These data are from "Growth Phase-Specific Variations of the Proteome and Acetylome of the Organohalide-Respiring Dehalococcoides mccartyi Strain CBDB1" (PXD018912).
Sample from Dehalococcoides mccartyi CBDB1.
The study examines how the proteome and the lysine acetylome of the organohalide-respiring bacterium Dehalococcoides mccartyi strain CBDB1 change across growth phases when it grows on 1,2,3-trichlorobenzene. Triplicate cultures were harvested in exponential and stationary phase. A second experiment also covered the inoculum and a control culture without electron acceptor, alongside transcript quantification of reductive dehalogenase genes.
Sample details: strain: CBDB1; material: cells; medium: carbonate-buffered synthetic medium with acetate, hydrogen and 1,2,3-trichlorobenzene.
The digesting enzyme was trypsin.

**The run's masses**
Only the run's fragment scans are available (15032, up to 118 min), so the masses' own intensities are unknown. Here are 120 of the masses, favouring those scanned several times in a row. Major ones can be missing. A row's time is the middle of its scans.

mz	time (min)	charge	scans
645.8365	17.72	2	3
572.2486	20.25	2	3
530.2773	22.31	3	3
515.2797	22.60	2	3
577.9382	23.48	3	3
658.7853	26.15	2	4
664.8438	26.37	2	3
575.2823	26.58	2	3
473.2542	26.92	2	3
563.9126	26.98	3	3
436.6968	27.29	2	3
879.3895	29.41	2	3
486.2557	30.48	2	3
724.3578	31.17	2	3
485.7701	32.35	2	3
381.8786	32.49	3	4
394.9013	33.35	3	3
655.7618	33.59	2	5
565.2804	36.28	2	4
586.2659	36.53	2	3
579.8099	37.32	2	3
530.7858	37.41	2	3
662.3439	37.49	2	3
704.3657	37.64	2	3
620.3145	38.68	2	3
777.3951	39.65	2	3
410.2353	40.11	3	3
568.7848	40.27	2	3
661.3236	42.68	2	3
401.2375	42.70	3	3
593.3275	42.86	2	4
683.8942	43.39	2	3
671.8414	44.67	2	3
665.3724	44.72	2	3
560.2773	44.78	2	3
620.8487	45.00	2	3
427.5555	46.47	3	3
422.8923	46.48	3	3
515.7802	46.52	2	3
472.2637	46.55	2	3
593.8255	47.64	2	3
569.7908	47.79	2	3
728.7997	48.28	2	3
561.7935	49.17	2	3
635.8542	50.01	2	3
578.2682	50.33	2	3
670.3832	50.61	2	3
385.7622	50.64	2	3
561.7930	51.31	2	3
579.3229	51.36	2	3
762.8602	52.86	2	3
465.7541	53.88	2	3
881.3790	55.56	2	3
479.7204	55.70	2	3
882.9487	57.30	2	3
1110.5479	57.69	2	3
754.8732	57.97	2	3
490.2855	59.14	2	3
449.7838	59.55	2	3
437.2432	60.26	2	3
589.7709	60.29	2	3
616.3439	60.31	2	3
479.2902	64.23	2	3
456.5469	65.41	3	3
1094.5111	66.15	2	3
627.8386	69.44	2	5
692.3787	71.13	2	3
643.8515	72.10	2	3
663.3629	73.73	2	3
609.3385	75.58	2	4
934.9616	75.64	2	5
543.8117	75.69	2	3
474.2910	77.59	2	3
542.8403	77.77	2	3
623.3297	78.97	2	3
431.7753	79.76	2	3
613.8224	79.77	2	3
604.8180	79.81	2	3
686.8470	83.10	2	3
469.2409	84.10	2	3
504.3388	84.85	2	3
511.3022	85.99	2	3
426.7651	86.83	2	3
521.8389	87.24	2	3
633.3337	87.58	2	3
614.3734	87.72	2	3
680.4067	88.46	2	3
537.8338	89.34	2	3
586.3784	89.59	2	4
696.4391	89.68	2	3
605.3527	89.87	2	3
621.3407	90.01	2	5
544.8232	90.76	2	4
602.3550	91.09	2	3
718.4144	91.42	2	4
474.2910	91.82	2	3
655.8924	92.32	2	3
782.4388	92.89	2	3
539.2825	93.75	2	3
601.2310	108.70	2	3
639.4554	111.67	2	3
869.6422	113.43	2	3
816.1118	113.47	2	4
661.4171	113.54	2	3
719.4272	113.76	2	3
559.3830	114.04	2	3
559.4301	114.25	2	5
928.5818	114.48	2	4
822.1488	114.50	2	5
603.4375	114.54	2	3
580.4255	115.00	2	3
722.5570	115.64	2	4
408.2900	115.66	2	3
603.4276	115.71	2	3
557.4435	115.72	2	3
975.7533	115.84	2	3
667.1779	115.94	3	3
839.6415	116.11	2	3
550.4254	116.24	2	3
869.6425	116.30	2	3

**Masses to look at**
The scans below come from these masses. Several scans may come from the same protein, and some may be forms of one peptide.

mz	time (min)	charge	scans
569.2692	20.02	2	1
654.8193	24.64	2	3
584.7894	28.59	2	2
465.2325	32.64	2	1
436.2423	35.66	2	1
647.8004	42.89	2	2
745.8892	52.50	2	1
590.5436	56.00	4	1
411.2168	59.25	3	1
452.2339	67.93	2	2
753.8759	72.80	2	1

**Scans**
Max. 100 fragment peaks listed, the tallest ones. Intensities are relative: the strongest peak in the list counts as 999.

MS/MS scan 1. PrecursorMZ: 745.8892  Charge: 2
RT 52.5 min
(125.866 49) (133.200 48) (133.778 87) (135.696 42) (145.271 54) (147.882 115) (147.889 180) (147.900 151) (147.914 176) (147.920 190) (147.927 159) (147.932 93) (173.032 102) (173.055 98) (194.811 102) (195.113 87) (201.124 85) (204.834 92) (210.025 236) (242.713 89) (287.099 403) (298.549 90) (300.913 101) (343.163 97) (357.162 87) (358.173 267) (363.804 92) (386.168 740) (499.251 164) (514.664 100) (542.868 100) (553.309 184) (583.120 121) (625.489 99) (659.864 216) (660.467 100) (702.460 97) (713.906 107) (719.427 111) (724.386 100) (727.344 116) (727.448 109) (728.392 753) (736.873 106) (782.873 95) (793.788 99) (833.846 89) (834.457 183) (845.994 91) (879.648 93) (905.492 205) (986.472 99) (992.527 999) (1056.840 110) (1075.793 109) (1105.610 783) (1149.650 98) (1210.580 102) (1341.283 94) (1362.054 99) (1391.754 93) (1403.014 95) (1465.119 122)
Candidate: none found

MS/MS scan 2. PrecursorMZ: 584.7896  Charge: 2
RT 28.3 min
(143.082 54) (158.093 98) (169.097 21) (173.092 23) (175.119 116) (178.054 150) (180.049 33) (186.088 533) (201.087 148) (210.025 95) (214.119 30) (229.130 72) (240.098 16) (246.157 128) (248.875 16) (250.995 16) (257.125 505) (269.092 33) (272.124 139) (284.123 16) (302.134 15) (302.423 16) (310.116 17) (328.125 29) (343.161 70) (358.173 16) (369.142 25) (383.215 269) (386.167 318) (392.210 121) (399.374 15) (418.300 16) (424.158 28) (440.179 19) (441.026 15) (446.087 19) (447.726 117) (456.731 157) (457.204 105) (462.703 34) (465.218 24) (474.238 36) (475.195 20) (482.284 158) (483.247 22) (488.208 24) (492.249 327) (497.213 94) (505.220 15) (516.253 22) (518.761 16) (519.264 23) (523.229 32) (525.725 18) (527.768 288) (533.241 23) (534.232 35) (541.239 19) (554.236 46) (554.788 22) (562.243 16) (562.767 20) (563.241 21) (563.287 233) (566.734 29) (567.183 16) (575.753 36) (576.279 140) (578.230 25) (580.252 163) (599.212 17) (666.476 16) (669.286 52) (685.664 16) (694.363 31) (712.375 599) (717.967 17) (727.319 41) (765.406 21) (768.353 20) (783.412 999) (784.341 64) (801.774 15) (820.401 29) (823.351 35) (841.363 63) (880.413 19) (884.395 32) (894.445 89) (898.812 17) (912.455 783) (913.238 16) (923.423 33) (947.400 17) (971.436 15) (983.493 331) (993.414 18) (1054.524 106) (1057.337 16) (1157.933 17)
Candidate: (+43.01)-AAAEAETVHAR (probable)
From: Rubrerythrin (cbdbA358, A0A916KLW9)
Matched peaks:
int(AA) 143.082
a_2 158.093
int(AE-CO) 173.092
y_1 175.119
b_2 186.088
int(AE) 201.087
a_3 229.130
y_2 246.157
b_3 257.125
int(AAE) 272.124
int(AET-H2O) 284.123
int(AET) 302.134
int(AAEA) 343.161
a_4 358.173
y_3 383.215
b_4 386.167
y_7^2 392.210
y_8-H2O^2 447.726
y_8^2 456.731
b_5 457.204
y_4 482.284
y_9-H2O^2 483.247
y_9^2 492.249
y_10-H2O^2 518.761
y_10^2 527.768
parent-NH3^2 576.279
b_7-H2O 669.286
y_6-H2O 694.363
y_6 712.375
y_7-H2O 765.406
b_8-H2O 768.353
y_7 783.412
y_8-H2O 894.445
y_8 912.455
b_9 923.423
y_9 983.493
y_10 1054.524

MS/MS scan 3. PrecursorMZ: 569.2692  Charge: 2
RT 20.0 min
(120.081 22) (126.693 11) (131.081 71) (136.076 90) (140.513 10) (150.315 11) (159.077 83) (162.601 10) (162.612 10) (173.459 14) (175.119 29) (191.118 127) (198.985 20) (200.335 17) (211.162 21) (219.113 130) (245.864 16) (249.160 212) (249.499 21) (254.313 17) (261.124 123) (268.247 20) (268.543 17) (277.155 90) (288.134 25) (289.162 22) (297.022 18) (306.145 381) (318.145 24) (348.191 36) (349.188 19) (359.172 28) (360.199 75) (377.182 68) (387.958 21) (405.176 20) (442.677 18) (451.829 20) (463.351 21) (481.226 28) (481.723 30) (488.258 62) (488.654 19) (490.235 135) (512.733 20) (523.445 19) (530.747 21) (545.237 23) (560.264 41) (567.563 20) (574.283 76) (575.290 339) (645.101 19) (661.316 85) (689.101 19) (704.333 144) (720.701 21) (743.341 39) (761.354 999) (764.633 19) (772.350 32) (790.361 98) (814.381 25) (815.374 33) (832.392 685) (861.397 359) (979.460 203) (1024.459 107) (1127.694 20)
Candidate: SAFAGESQANR (confident)
From: Rubrerythrin (cbdbA358, A0A916KLW9)
Matched peaks:
imm. F 120.081
a_2 131.081
b_2 159.077
y_1 175.119
int(AF-CO) 191.118
int(AF) 219.113
b_3-H2O 288.134
y_2 289.162
b_3 306.145
a_4 349.188
b_4-H2O 359.172
y_3 360.199
b_4 377.182
int(FAGE) 405.176
y_9-H2O^2 481.226
y_9-NH3^2 481.723
y_4 488.258
y_9^2 490.235
b_6-H2O 545.237
parent-H2O^2 560.264
y_5 575.290
y_6 704.333
y_7-H2O 743.341
y_7 761.354
y_8-H2O 814.381
y_8 832.392
y_9 979.460
Looks chimeric with: IYAESPSQDK, 2+, precursor 569.28. Ions: b_2 277.155, b_3 348.191, y_5 574.283, b_6 661.316, y_7 790.361, y_8 861.397, y_9 1024.459

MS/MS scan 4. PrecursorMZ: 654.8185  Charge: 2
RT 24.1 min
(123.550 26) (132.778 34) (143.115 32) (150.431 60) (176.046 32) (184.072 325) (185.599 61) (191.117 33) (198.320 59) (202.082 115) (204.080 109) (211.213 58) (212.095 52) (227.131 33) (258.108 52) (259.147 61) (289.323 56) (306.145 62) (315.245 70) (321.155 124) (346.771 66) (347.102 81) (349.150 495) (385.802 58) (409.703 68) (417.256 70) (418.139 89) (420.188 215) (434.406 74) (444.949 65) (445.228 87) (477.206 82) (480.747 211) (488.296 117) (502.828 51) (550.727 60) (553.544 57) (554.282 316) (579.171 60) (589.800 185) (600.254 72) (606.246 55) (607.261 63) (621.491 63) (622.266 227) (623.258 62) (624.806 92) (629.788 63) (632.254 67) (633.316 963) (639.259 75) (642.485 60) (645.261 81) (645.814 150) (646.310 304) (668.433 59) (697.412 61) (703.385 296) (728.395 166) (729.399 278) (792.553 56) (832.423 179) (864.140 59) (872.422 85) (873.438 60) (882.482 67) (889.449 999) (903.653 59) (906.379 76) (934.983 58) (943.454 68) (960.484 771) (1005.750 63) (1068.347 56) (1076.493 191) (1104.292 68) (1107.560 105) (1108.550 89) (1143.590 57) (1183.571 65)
Candidate: (+43.01)-SAFAGESQANRK (probable)
From: Rubrerythrin (cbdbA358, A0A916KLW9)
Matched peaks:
b_2-H2O 184.072
b_2 202.082
int(AGE) 258.108
a_3 321.155
b_3 349.150
y_3 417.256
b_4 420.188
y_8^2 445.228
b_5 477.206
y_9^2 480.747
y_4 488.296
y_10^2 554.282
y_11^2 589.800
b_6 606.246
parent-H2O^2 645.814
parent-NH3^2 646.310
y_6 703.385
y_7 832.423
y_8-NH3 872.422
y_8 889.449
y_9-NH3 943.454
y_9 960.484
y_10 1107.560

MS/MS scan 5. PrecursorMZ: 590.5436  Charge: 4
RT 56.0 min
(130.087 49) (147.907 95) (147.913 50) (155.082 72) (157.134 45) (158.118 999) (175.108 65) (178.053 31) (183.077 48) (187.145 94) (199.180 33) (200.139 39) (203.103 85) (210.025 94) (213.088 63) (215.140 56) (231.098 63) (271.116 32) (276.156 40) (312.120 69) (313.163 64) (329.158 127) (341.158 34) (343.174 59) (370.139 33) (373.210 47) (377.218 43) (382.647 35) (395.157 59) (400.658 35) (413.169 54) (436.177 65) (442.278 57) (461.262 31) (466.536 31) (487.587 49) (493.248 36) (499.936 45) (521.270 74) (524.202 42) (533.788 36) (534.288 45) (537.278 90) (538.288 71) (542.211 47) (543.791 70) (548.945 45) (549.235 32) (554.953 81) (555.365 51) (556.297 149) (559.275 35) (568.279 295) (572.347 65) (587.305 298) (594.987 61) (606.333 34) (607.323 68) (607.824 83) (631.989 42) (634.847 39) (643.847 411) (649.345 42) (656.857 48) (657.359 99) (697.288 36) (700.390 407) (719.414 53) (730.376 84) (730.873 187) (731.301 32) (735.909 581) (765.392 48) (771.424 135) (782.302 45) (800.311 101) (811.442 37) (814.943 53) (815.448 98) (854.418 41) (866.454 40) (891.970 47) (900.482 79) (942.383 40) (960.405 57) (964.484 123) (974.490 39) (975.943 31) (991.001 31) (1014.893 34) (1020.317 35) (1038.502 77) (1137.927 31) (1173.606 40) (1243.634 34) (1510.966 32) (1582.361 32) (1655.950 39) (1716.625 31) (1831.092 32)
Candidate: EAETEGNSAALLSFNHANKVEK (probable)
From: Rubrerythrin (cbdbA358, A0A916KLW9)
Matched peaks:
y_1-NH3 130.087
b_2-H2O 183.077
y_2 276.156
b_3-H2O 312.120
b_4-H2O 413.169
b_5-H2O 542.211
y_9^2 543.791
y_10^2 587.305
y_11-H2O^2 634.847
y_11^2 643.847
y_12^2 700.390
y_13^2 735.909
y_14^2 771.424
b_8-H2O 800.311
y_15^2 814.943
y_15^2 13C 815.448
y_17-NH3^2 891.970
y_17^2 900.482
b_10-H2O 942.383
y_10 1173.606

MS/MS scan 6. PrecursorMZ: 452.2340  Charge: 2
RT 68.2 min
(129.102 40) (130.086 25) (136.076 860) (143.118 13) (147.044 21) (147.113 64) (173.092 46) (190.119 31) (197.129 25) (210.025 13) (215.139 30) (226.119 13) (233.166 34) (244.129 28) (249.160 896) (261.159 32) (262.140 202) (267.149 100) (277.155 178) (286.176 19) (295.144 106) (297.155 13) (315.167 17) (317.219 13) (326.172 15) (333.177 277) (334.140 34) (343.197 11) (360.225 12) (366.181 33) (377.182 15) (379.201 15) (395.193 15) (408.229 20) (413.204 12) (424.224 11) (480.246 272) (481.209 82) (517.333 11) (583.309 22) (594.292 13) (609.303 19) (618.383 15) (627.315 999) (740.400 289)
Candidate: YLFFADK (confident)
From: Rubrerythrin (cbdbA358, A0A916KLW9)
Matched peaks:
y_1-H2O 129.102
y_1-NH3 130.086
imm. Y 136.076
y_1 147.113
int(LF-CO) 233.166
y_2-H2O 244.129
a_2 249.160
int(LF) 261.159
y_2 262.140
int(FF-CO) 267.149
b_2 277.155
int(FF) 295.144
y_3-H2O 315.167
y_3 333.177
int(FAD) 334.140
int(FFA) 366.181
int(LFF) 408.229
b_3 424.224
y_4 480.246
int(FFAD) 481.209
y_5-H2O 609.303
y_5 627.315
y_6 740.400

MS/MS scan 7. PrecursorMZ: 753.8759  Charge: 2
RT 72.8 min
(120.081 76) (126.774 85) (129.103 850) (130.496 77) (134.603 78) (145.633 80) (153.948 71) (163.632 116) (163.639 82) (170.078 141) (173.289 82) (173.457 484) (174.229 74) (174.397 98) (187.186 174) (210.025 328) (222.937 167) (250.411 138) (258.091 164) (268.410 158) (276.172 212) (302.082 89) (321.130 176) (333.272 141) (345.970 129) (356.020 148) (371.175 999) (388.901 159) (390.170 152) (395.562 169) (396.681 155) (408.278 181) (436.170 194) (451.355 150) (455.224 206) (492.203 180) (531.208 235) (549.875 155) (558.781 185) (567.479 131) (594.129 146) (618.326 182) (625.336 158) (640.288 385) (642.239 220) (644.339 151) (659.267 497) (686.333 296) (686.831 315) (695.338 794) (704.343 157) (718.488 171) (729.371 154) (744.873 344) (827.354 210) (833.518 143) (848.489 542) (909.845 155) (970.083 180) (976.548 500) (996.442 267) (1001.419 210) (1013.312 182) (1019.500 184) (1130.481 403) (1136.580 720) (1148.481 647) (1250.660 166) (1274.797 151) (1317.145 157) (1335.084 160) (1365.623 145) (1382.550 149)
Candidate: C(+57.02)PIC(+57.02)GAPASSFKLV (confident)
From: Rubrerythrin (cbdbA358, A0A916KLW9)
Matched peaks:
imm. F 120.081
b_2 258.091
int(FK) 276.172
b_3 371.175
b_4 531.208
int(PASSFK) 618.326
y_12^2 625.336
b_6 659.267
b_13-H2O^2 686.333
b_13-H2O^2 13C 686.831
b_13^2 695.338
parent-H2O^2 744.873
b_8 827.354
y_8 848.489
y_10 976.548
b_10 1001.419
b_11-H2O 1130.481
y_11 1136.580
b_11 1148.481

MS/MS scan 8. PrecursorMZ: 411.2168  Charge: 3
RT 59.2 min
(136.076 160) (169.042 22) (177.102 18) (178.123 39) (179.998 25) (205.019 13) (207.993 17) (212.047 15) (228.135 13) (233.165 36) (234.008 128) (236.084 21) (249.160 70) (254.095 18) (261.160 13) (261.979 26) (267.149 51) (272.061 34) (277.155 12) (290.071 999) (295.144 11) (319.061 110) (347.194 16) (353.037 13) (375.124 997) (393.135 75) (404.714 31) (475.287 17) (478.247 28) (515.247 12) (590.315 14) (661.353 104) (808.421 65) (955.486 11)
Compared with scan 6, the neutral mass is about 328.18 Da heavier. Recurring here: scan 6's b_2. Shifted by that mass: that scan's y_1 to 475.287 (y_4 here), y_2 to 590.315 (y_5 here), y_3 to 661.353 (y_6 here), y_4 to 808.421 (y_7 here), y_5 to 955.486 (y_8 here).
Candidate: YLFFADKAEK (confident)
From: Rubrerythrin (cbdbA358, A0A916KLW9)
Matched peaks:
imm. Y 136.076
a_2 249.160
b_2 277.155
y_3 347.194
y_7^2 404.714
y_4 475.287
y_8^2 478.247
y_5 590.315
y_6 661.353
y_7 808.421
y_8 955.486

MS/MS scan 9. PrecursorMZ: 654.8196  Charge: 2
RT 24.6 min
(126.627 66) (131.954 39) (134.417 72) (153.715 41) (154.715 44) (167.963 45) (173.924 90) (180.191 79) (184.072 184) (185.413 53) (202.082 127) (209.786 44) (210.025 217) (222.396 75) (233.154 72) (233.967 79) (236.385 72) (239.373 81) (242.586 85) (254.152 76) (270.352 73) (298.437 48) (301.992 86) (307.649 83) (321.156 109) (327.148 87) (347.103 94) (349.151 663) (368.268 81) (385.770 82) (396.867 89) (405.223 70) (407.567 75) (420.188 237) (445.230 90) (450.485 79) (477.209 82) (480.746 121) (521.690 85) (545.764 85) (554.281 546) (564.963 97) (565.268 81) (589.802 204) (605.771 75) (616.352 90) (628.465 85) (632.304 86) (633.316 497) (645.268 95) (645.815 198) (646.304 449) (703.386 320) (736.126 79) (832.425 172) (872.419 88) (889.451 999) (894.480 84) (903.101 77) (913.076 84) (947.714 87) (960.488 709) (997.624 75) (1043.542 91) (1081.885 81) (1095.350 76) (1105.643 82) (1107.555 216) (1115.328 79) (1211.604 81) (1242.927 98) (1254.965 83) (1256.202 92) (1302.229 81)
The same precursor as scan 4. Shared peaks include scan 4's y_7, y_8, y_8^2, y_9, y_9^2, y_10, y_10^2 and y_11^2.
Candidate: (+43.01)-SAFAGESQANRK (probable)
From: Rubrerythrin (cbdbA358, A0A916KLW9)
Matched peaks:
b_2-H2O 184.072
b_2 202.082
a_3 321.156
b_3 349.151
b_4 420.188
y_8^2 445.230
b_5 477.209
y_9^2 480.746
y_10-NH3^2 545.764
y_10^2 554.281
y_11^2 589.802
y_5 616.352
parent-H2O^2 645.815
parent-NH3^2 646.304
y_6 703.386
y_7 832.425
y_8-NH3 872.419
y_8 889.451
y_9 960.488
y_10 1107.555

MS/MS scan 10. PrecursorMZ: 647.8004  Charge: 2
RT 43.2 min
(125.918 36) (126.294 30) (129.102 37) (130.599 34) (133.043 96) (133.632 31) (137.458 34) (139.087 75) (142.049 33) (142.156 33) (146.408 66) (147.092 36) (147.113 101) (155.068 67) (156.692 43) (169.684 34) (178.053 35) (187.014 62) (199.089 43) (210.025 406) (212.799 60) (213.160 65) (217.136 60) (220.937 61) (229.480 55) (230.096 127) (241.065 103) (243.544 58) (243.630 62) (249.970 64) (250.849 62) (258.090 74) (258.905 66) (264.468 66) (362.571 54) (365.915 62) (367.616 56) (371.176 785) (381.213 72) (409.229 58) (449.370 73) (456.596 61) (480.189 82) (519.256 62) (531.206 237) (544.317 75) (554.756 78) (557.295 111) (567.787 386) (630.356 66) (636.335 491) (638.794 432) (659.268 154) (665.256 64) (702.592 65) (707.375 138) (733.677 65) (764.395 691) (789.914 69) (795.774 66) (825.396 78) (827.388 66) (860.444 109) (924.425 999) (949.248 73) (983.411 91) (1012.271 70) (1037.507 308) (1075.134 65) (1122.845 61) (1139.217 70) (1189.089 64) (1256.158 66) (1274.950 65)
Compared with scan 7, the neutral mass is about 212.15 Da lighter. Recurring here: that scan's b_2, b_3, b_4 and b_6. Moved by the same mass, divided by the ion's charge: scan 7's y_8 to 636.335 (y_6 here), y_10 to 764.395 (y_8 here), y_11 to 924.425 (y_9 here), y_12^2 to 519.256 (y_10^2 here).
Candidate: C(+57.02)PIC(+57.02)GAPASSFK (confident)
From: Rubrerythrin (cbdbA358, A0A916KLW9)
Matched peaks:
y_1-H2O 129.102
a_1 133.043
y_1 147.113
a_2 230.096
b_2 258.090
b_3 371.176
y_3 381.213
y_10^2 519.256
b_4 531.206
y_11^2 567.787
y_6 636.335
parent-H2O^2 638.794
b_6 659.268
y_7 707.375
y_8 764.395
y_9 924.425
b_10-H2O 983.411
y_10 1037.507

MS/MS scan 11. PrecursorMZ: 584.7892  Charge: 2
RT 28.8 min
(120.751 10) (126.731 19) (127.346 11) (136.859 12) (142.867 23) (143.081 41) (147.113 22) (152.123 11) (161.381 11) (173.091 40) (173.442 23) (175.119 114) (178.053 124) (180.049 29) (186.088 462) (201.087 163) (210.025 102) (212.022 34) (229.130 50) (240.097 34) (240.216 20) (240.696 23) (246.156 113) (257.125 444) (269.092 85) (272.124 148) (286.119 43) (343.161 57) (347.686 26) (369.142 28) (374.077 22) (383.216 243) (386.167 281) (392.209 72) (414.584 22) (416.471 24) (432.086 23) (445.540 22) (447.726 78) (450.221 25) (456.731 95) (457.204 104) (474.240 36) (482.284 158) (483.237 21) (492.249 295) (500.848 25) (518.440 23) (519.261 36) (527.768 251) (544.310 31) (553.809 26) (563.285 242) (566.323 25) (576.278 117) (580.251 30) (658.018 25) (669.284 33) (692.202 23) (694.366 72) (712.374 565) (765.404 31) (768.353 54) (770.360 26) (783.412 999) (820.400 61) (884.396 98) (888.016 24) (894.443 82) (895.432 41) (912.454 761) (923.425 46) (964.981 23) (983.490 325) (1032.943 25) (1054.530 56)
Same precursor as scan 2. Shared peaks include that scan's y_7, y_7^2, y_8, y_8^2, y_9, y_9^2, y_10 and y_10^2.
Candidate: (+43.01)-AAAEAETVHAR (probable)
From: Rubrerythrin (cbdbA358, A0A916KLW9)
Matched peaks:
int(AA) 143.081
int(AE-CO) 173.091
y_1 175.119
b_2 186.088
int(AE) 201.087
a_3 229.130
y_2 246.156
b_3 257.125
int(AAE) 272.124
int(AAEA) 343.161
y_6-H2O^2 347.686
y_3 383.216
b_4 386.167
y_7^2 392.209
y_8-H2O^2 447.726
y_8^2 456.731
b_5 457.204
y_4 482.284
y_9^2 492.249
y_10^2 527.768
parent-NH3^2 576.278
b_7-H2O 669.284
y_6-H2O 694.366
y_6 712.374
y_7-H2O 765.404
b_8-H2O 768.353
y_7 783.412
y_8-H2O 894.443
y_8-NH3 895.432
y_8 912.454
b_9 923.425
y_9 983.490
y_10 1054.530

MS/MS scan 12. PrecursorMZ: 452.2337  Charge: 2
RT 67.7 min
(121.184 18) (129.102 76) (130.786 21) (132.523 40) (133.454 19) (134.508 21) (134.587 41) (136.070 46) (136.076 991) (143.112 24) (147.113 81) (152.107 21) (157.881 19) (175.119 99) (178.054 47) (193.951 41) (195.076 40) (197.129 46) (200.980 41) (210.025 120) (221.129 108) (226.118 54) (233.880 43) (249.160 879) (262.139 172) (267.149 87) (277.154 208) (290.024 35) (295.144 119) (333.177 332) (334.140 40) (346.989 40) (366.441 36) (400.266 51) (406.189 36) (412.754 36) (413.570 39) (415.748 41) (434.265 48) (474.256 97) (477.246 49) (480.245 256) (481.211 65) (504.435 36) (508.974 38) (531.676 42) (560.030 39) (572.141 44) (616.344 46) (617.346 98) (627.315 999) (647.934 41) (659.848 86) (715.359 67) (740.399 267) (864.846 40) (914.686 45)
Same precursor as scan 6. The peaks in common include that scan's b_2, y_1, y_2, y_3, y_4, y_5 and y_6.
Candidate: YLFFADK (confident)
From: Rubrerythrin (cbdbA358, A0A916KLW9)
Matched peaks:
y_1-H2O 129.102
imm. Y 136.076
y_1 147.113
a_2 249.160
y_2 262.139
int(FF-CO) 267.149
b_2 277.154
int(FF) 295.144
y_3 333.177
int(FAD) 334.140
y_4 480.245
int(FFAD) 481.211
y_5 627.315
y_6 740.399

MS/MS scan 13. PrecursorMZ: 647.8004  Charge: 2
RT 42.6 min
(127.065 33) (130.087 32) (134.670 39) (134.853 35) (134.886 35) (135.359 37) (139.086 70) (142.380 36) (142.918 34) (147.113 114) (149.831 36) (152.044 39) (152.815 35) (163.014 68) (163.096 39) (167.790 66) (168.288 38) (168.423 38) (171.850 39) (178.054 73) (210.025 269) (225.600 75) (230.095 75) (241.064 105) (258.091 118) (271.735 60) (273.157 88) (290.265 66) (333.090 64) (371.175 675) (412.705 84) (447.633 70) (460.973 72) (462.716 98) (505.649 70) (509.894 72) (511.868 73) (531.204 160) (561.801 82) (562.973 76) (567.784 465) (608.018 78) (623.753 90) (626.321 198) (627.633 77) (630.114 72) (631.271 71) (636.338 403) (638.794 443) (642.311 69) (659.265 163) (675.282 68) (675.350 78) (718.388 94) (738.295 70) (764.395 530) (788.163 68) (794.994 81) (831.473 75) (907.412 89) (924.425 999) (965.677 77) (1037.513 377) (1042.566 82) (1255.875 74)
The same precursor as scan 10. Recurring here: that scan's b_4, b_6, y_1, y_6, y_8, y_9, y_10 and y_11^2.
Candidate: C(+57.02)PIC(+57.02)GAPASSFK (confident)
From: Rubrerythrin (cbdbA358, A0A916KLW9)
Matched peaks:
y_1-NH3 130.087
y_1 147.113
a_2 230.095
b_2 258.091
b_3 371.175
y_9^2 462.716
b_4 531.204
y_11^2 567.784
a_6 631.271
y_6 636.338
parent-H2O^2 638.794
b_6 659.265
y_8 764.395
y_9 924.425
y_10 1037.513

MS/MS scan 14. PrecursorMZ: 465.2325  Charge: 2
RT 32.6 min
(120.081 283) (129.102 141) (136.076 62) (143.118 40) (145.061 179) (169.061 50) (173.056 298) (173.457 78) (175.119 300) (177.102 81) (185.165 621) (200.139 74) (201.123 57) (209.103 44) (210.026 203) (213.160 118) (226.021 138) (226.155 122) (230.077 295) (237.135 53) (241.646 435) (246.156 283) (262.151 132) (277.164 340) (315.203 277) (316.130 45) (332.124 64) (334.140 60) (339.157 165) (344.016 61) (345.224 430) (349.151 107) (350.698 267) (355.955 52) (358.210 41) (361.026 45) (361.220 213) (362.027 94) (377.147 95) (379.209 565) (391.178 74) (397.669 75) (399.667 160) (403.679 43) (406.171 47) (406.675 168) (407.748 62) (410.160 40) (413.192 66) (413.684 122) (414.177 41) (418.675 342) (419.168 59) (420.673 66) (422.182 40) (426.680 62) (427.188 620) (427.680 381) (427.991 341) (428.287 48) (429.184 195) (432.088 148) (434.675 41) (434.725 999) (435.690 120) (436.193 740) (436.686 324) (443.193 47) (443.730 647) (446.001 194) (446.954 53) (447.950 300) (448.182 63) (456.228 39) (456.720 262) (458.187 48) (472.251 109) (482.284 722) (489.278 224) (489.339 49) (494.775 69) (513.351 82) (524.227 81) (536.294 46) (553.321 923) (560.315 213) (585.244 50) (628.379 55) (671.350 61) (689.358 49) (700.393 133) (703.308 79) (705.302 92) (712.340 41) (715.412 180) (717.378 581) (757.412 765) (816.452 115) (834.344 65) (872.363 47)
Candidate: (+43.01)-EGFAHVAR (probable)
From: Rubrerythrin (cbdbA358, A0A916KLW9)
Matched peaks:
imm. F 120.081
a_1 145.061
b_1 173.056
y_1 175.119
b_2 230.077
y_4^2 241.646
y_2 246.156
y_5^2 277.164
y_3 345.224
a_3 349.151
y_6^2 350.698
b_3 377.147
y_7^2 379.209
int(GFAH) 413.192
b_4 448.182
parent-H2O^2 456.228
parent-NH3^2 456.720
y_4 482.284
y_5-NH3 536.294
y_5 553.321
b_5 585.244
y_6 700.393
y_7 757.412

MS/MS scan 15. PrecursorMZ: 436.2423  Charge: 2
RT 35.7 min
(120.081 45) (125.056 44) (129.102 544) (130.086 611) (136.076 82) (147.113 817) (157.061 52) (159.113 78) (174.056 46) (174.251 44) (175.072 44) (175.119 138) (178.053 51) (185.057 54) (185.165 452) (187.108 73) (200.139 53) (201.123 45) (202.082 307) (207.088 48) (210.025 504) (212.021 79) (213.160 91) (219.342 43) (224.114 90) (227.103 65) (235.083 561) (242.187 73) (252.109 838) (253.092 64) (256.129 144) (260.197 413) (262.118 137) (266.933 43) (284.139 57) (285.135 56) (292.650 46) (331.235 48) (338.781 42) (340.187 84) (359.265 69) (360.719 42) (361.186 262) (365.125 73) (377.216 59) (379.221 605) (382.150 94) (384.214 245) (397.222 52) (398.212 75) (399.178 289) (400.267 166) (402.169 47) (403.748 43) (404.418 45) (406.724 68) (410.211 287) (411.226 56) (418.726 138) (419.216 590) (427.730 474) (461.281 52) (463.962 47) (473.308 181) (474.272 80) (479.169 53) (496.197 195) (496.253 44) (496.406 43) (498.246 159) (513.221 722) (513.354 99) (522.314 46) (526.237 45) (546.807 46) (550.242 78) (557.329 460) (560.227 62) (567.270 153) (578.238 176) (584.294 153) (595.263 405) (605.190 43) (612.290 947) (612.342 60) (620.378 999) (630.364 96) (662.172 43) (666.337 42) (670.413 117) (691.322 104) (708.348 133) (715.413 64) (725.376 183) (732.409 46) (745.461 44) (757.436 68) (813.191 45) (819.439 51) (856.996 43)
Candidate: NHFNVLK (confident)
From: Rubrerythrin (cbdbA358, A0A916KLW9)
Matched peaks:
imm. F 120.081
y_1-H2O 129.102
y_1-NH3 130.086
y_1 147.113
int(VL-CO) 185.165
int(VL) 213.160
a_2 224.114
b_2-NH3 235.083
y_2-H2O 242.187
b_2 252.109
y_2 260.197
int(FN) 262.118
int(HF) 285.135
y_3 359.265
int(FNV) 361.186
y_6^2 379.221
b_3-NH3 382.150
b_3 399.178
parent-NH3^2 427.730
y_4 473.308
int(FNVL) 474.272
b_4-NH3 496.197
int(HFNV) 498.246
b_4 513.221
a_5 584.294
b_5-NH3 595.263
b_5 612.290
y_5 620.378
b_6-NH3 708.348
b_6 725.376
y_6 757.436

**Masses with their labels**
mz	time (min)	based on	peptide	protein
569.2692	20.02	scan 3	SAFAGESQANR	cbdbA358
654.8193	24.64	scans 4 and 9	(+43.01)-SAFAGESQANRK	cbdbA358
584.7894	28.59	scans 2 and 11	(+43.01)-AAAEAETVHAR	cbdbA358
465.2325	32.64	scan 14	(+43.01)-EGFAHVAR	cbdbA358
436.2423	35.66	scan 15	NHFNVLK	cbdbA358
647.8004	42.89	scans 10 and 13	C(+57.02)PIC(+57.02)GAPASSFK	cbdbA358
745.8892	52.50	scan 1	unknown	-
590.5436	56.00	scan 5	EAETEGNSAALLSFNHANKVEK	cbdbA358
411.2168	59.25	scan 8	YLFFADKAEK	cbdbA358
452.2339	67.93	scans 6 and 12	YLFFADK	cbdbA358
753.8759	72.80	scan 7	C(+57.02)PIC(+57.02)GAPASSFKLV	cbdbA358

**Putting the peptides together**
- Scans 2, 3, 4, 5, 6, 7, 8, 9, 10, 11, 12, 13, 14 and 15: 10 peptides of Rubrerythrin (cbdbA358, A0A916KLW9). These scans cover residues 3-32, 36-53, 83-104 and 146-159 of its 159 residues.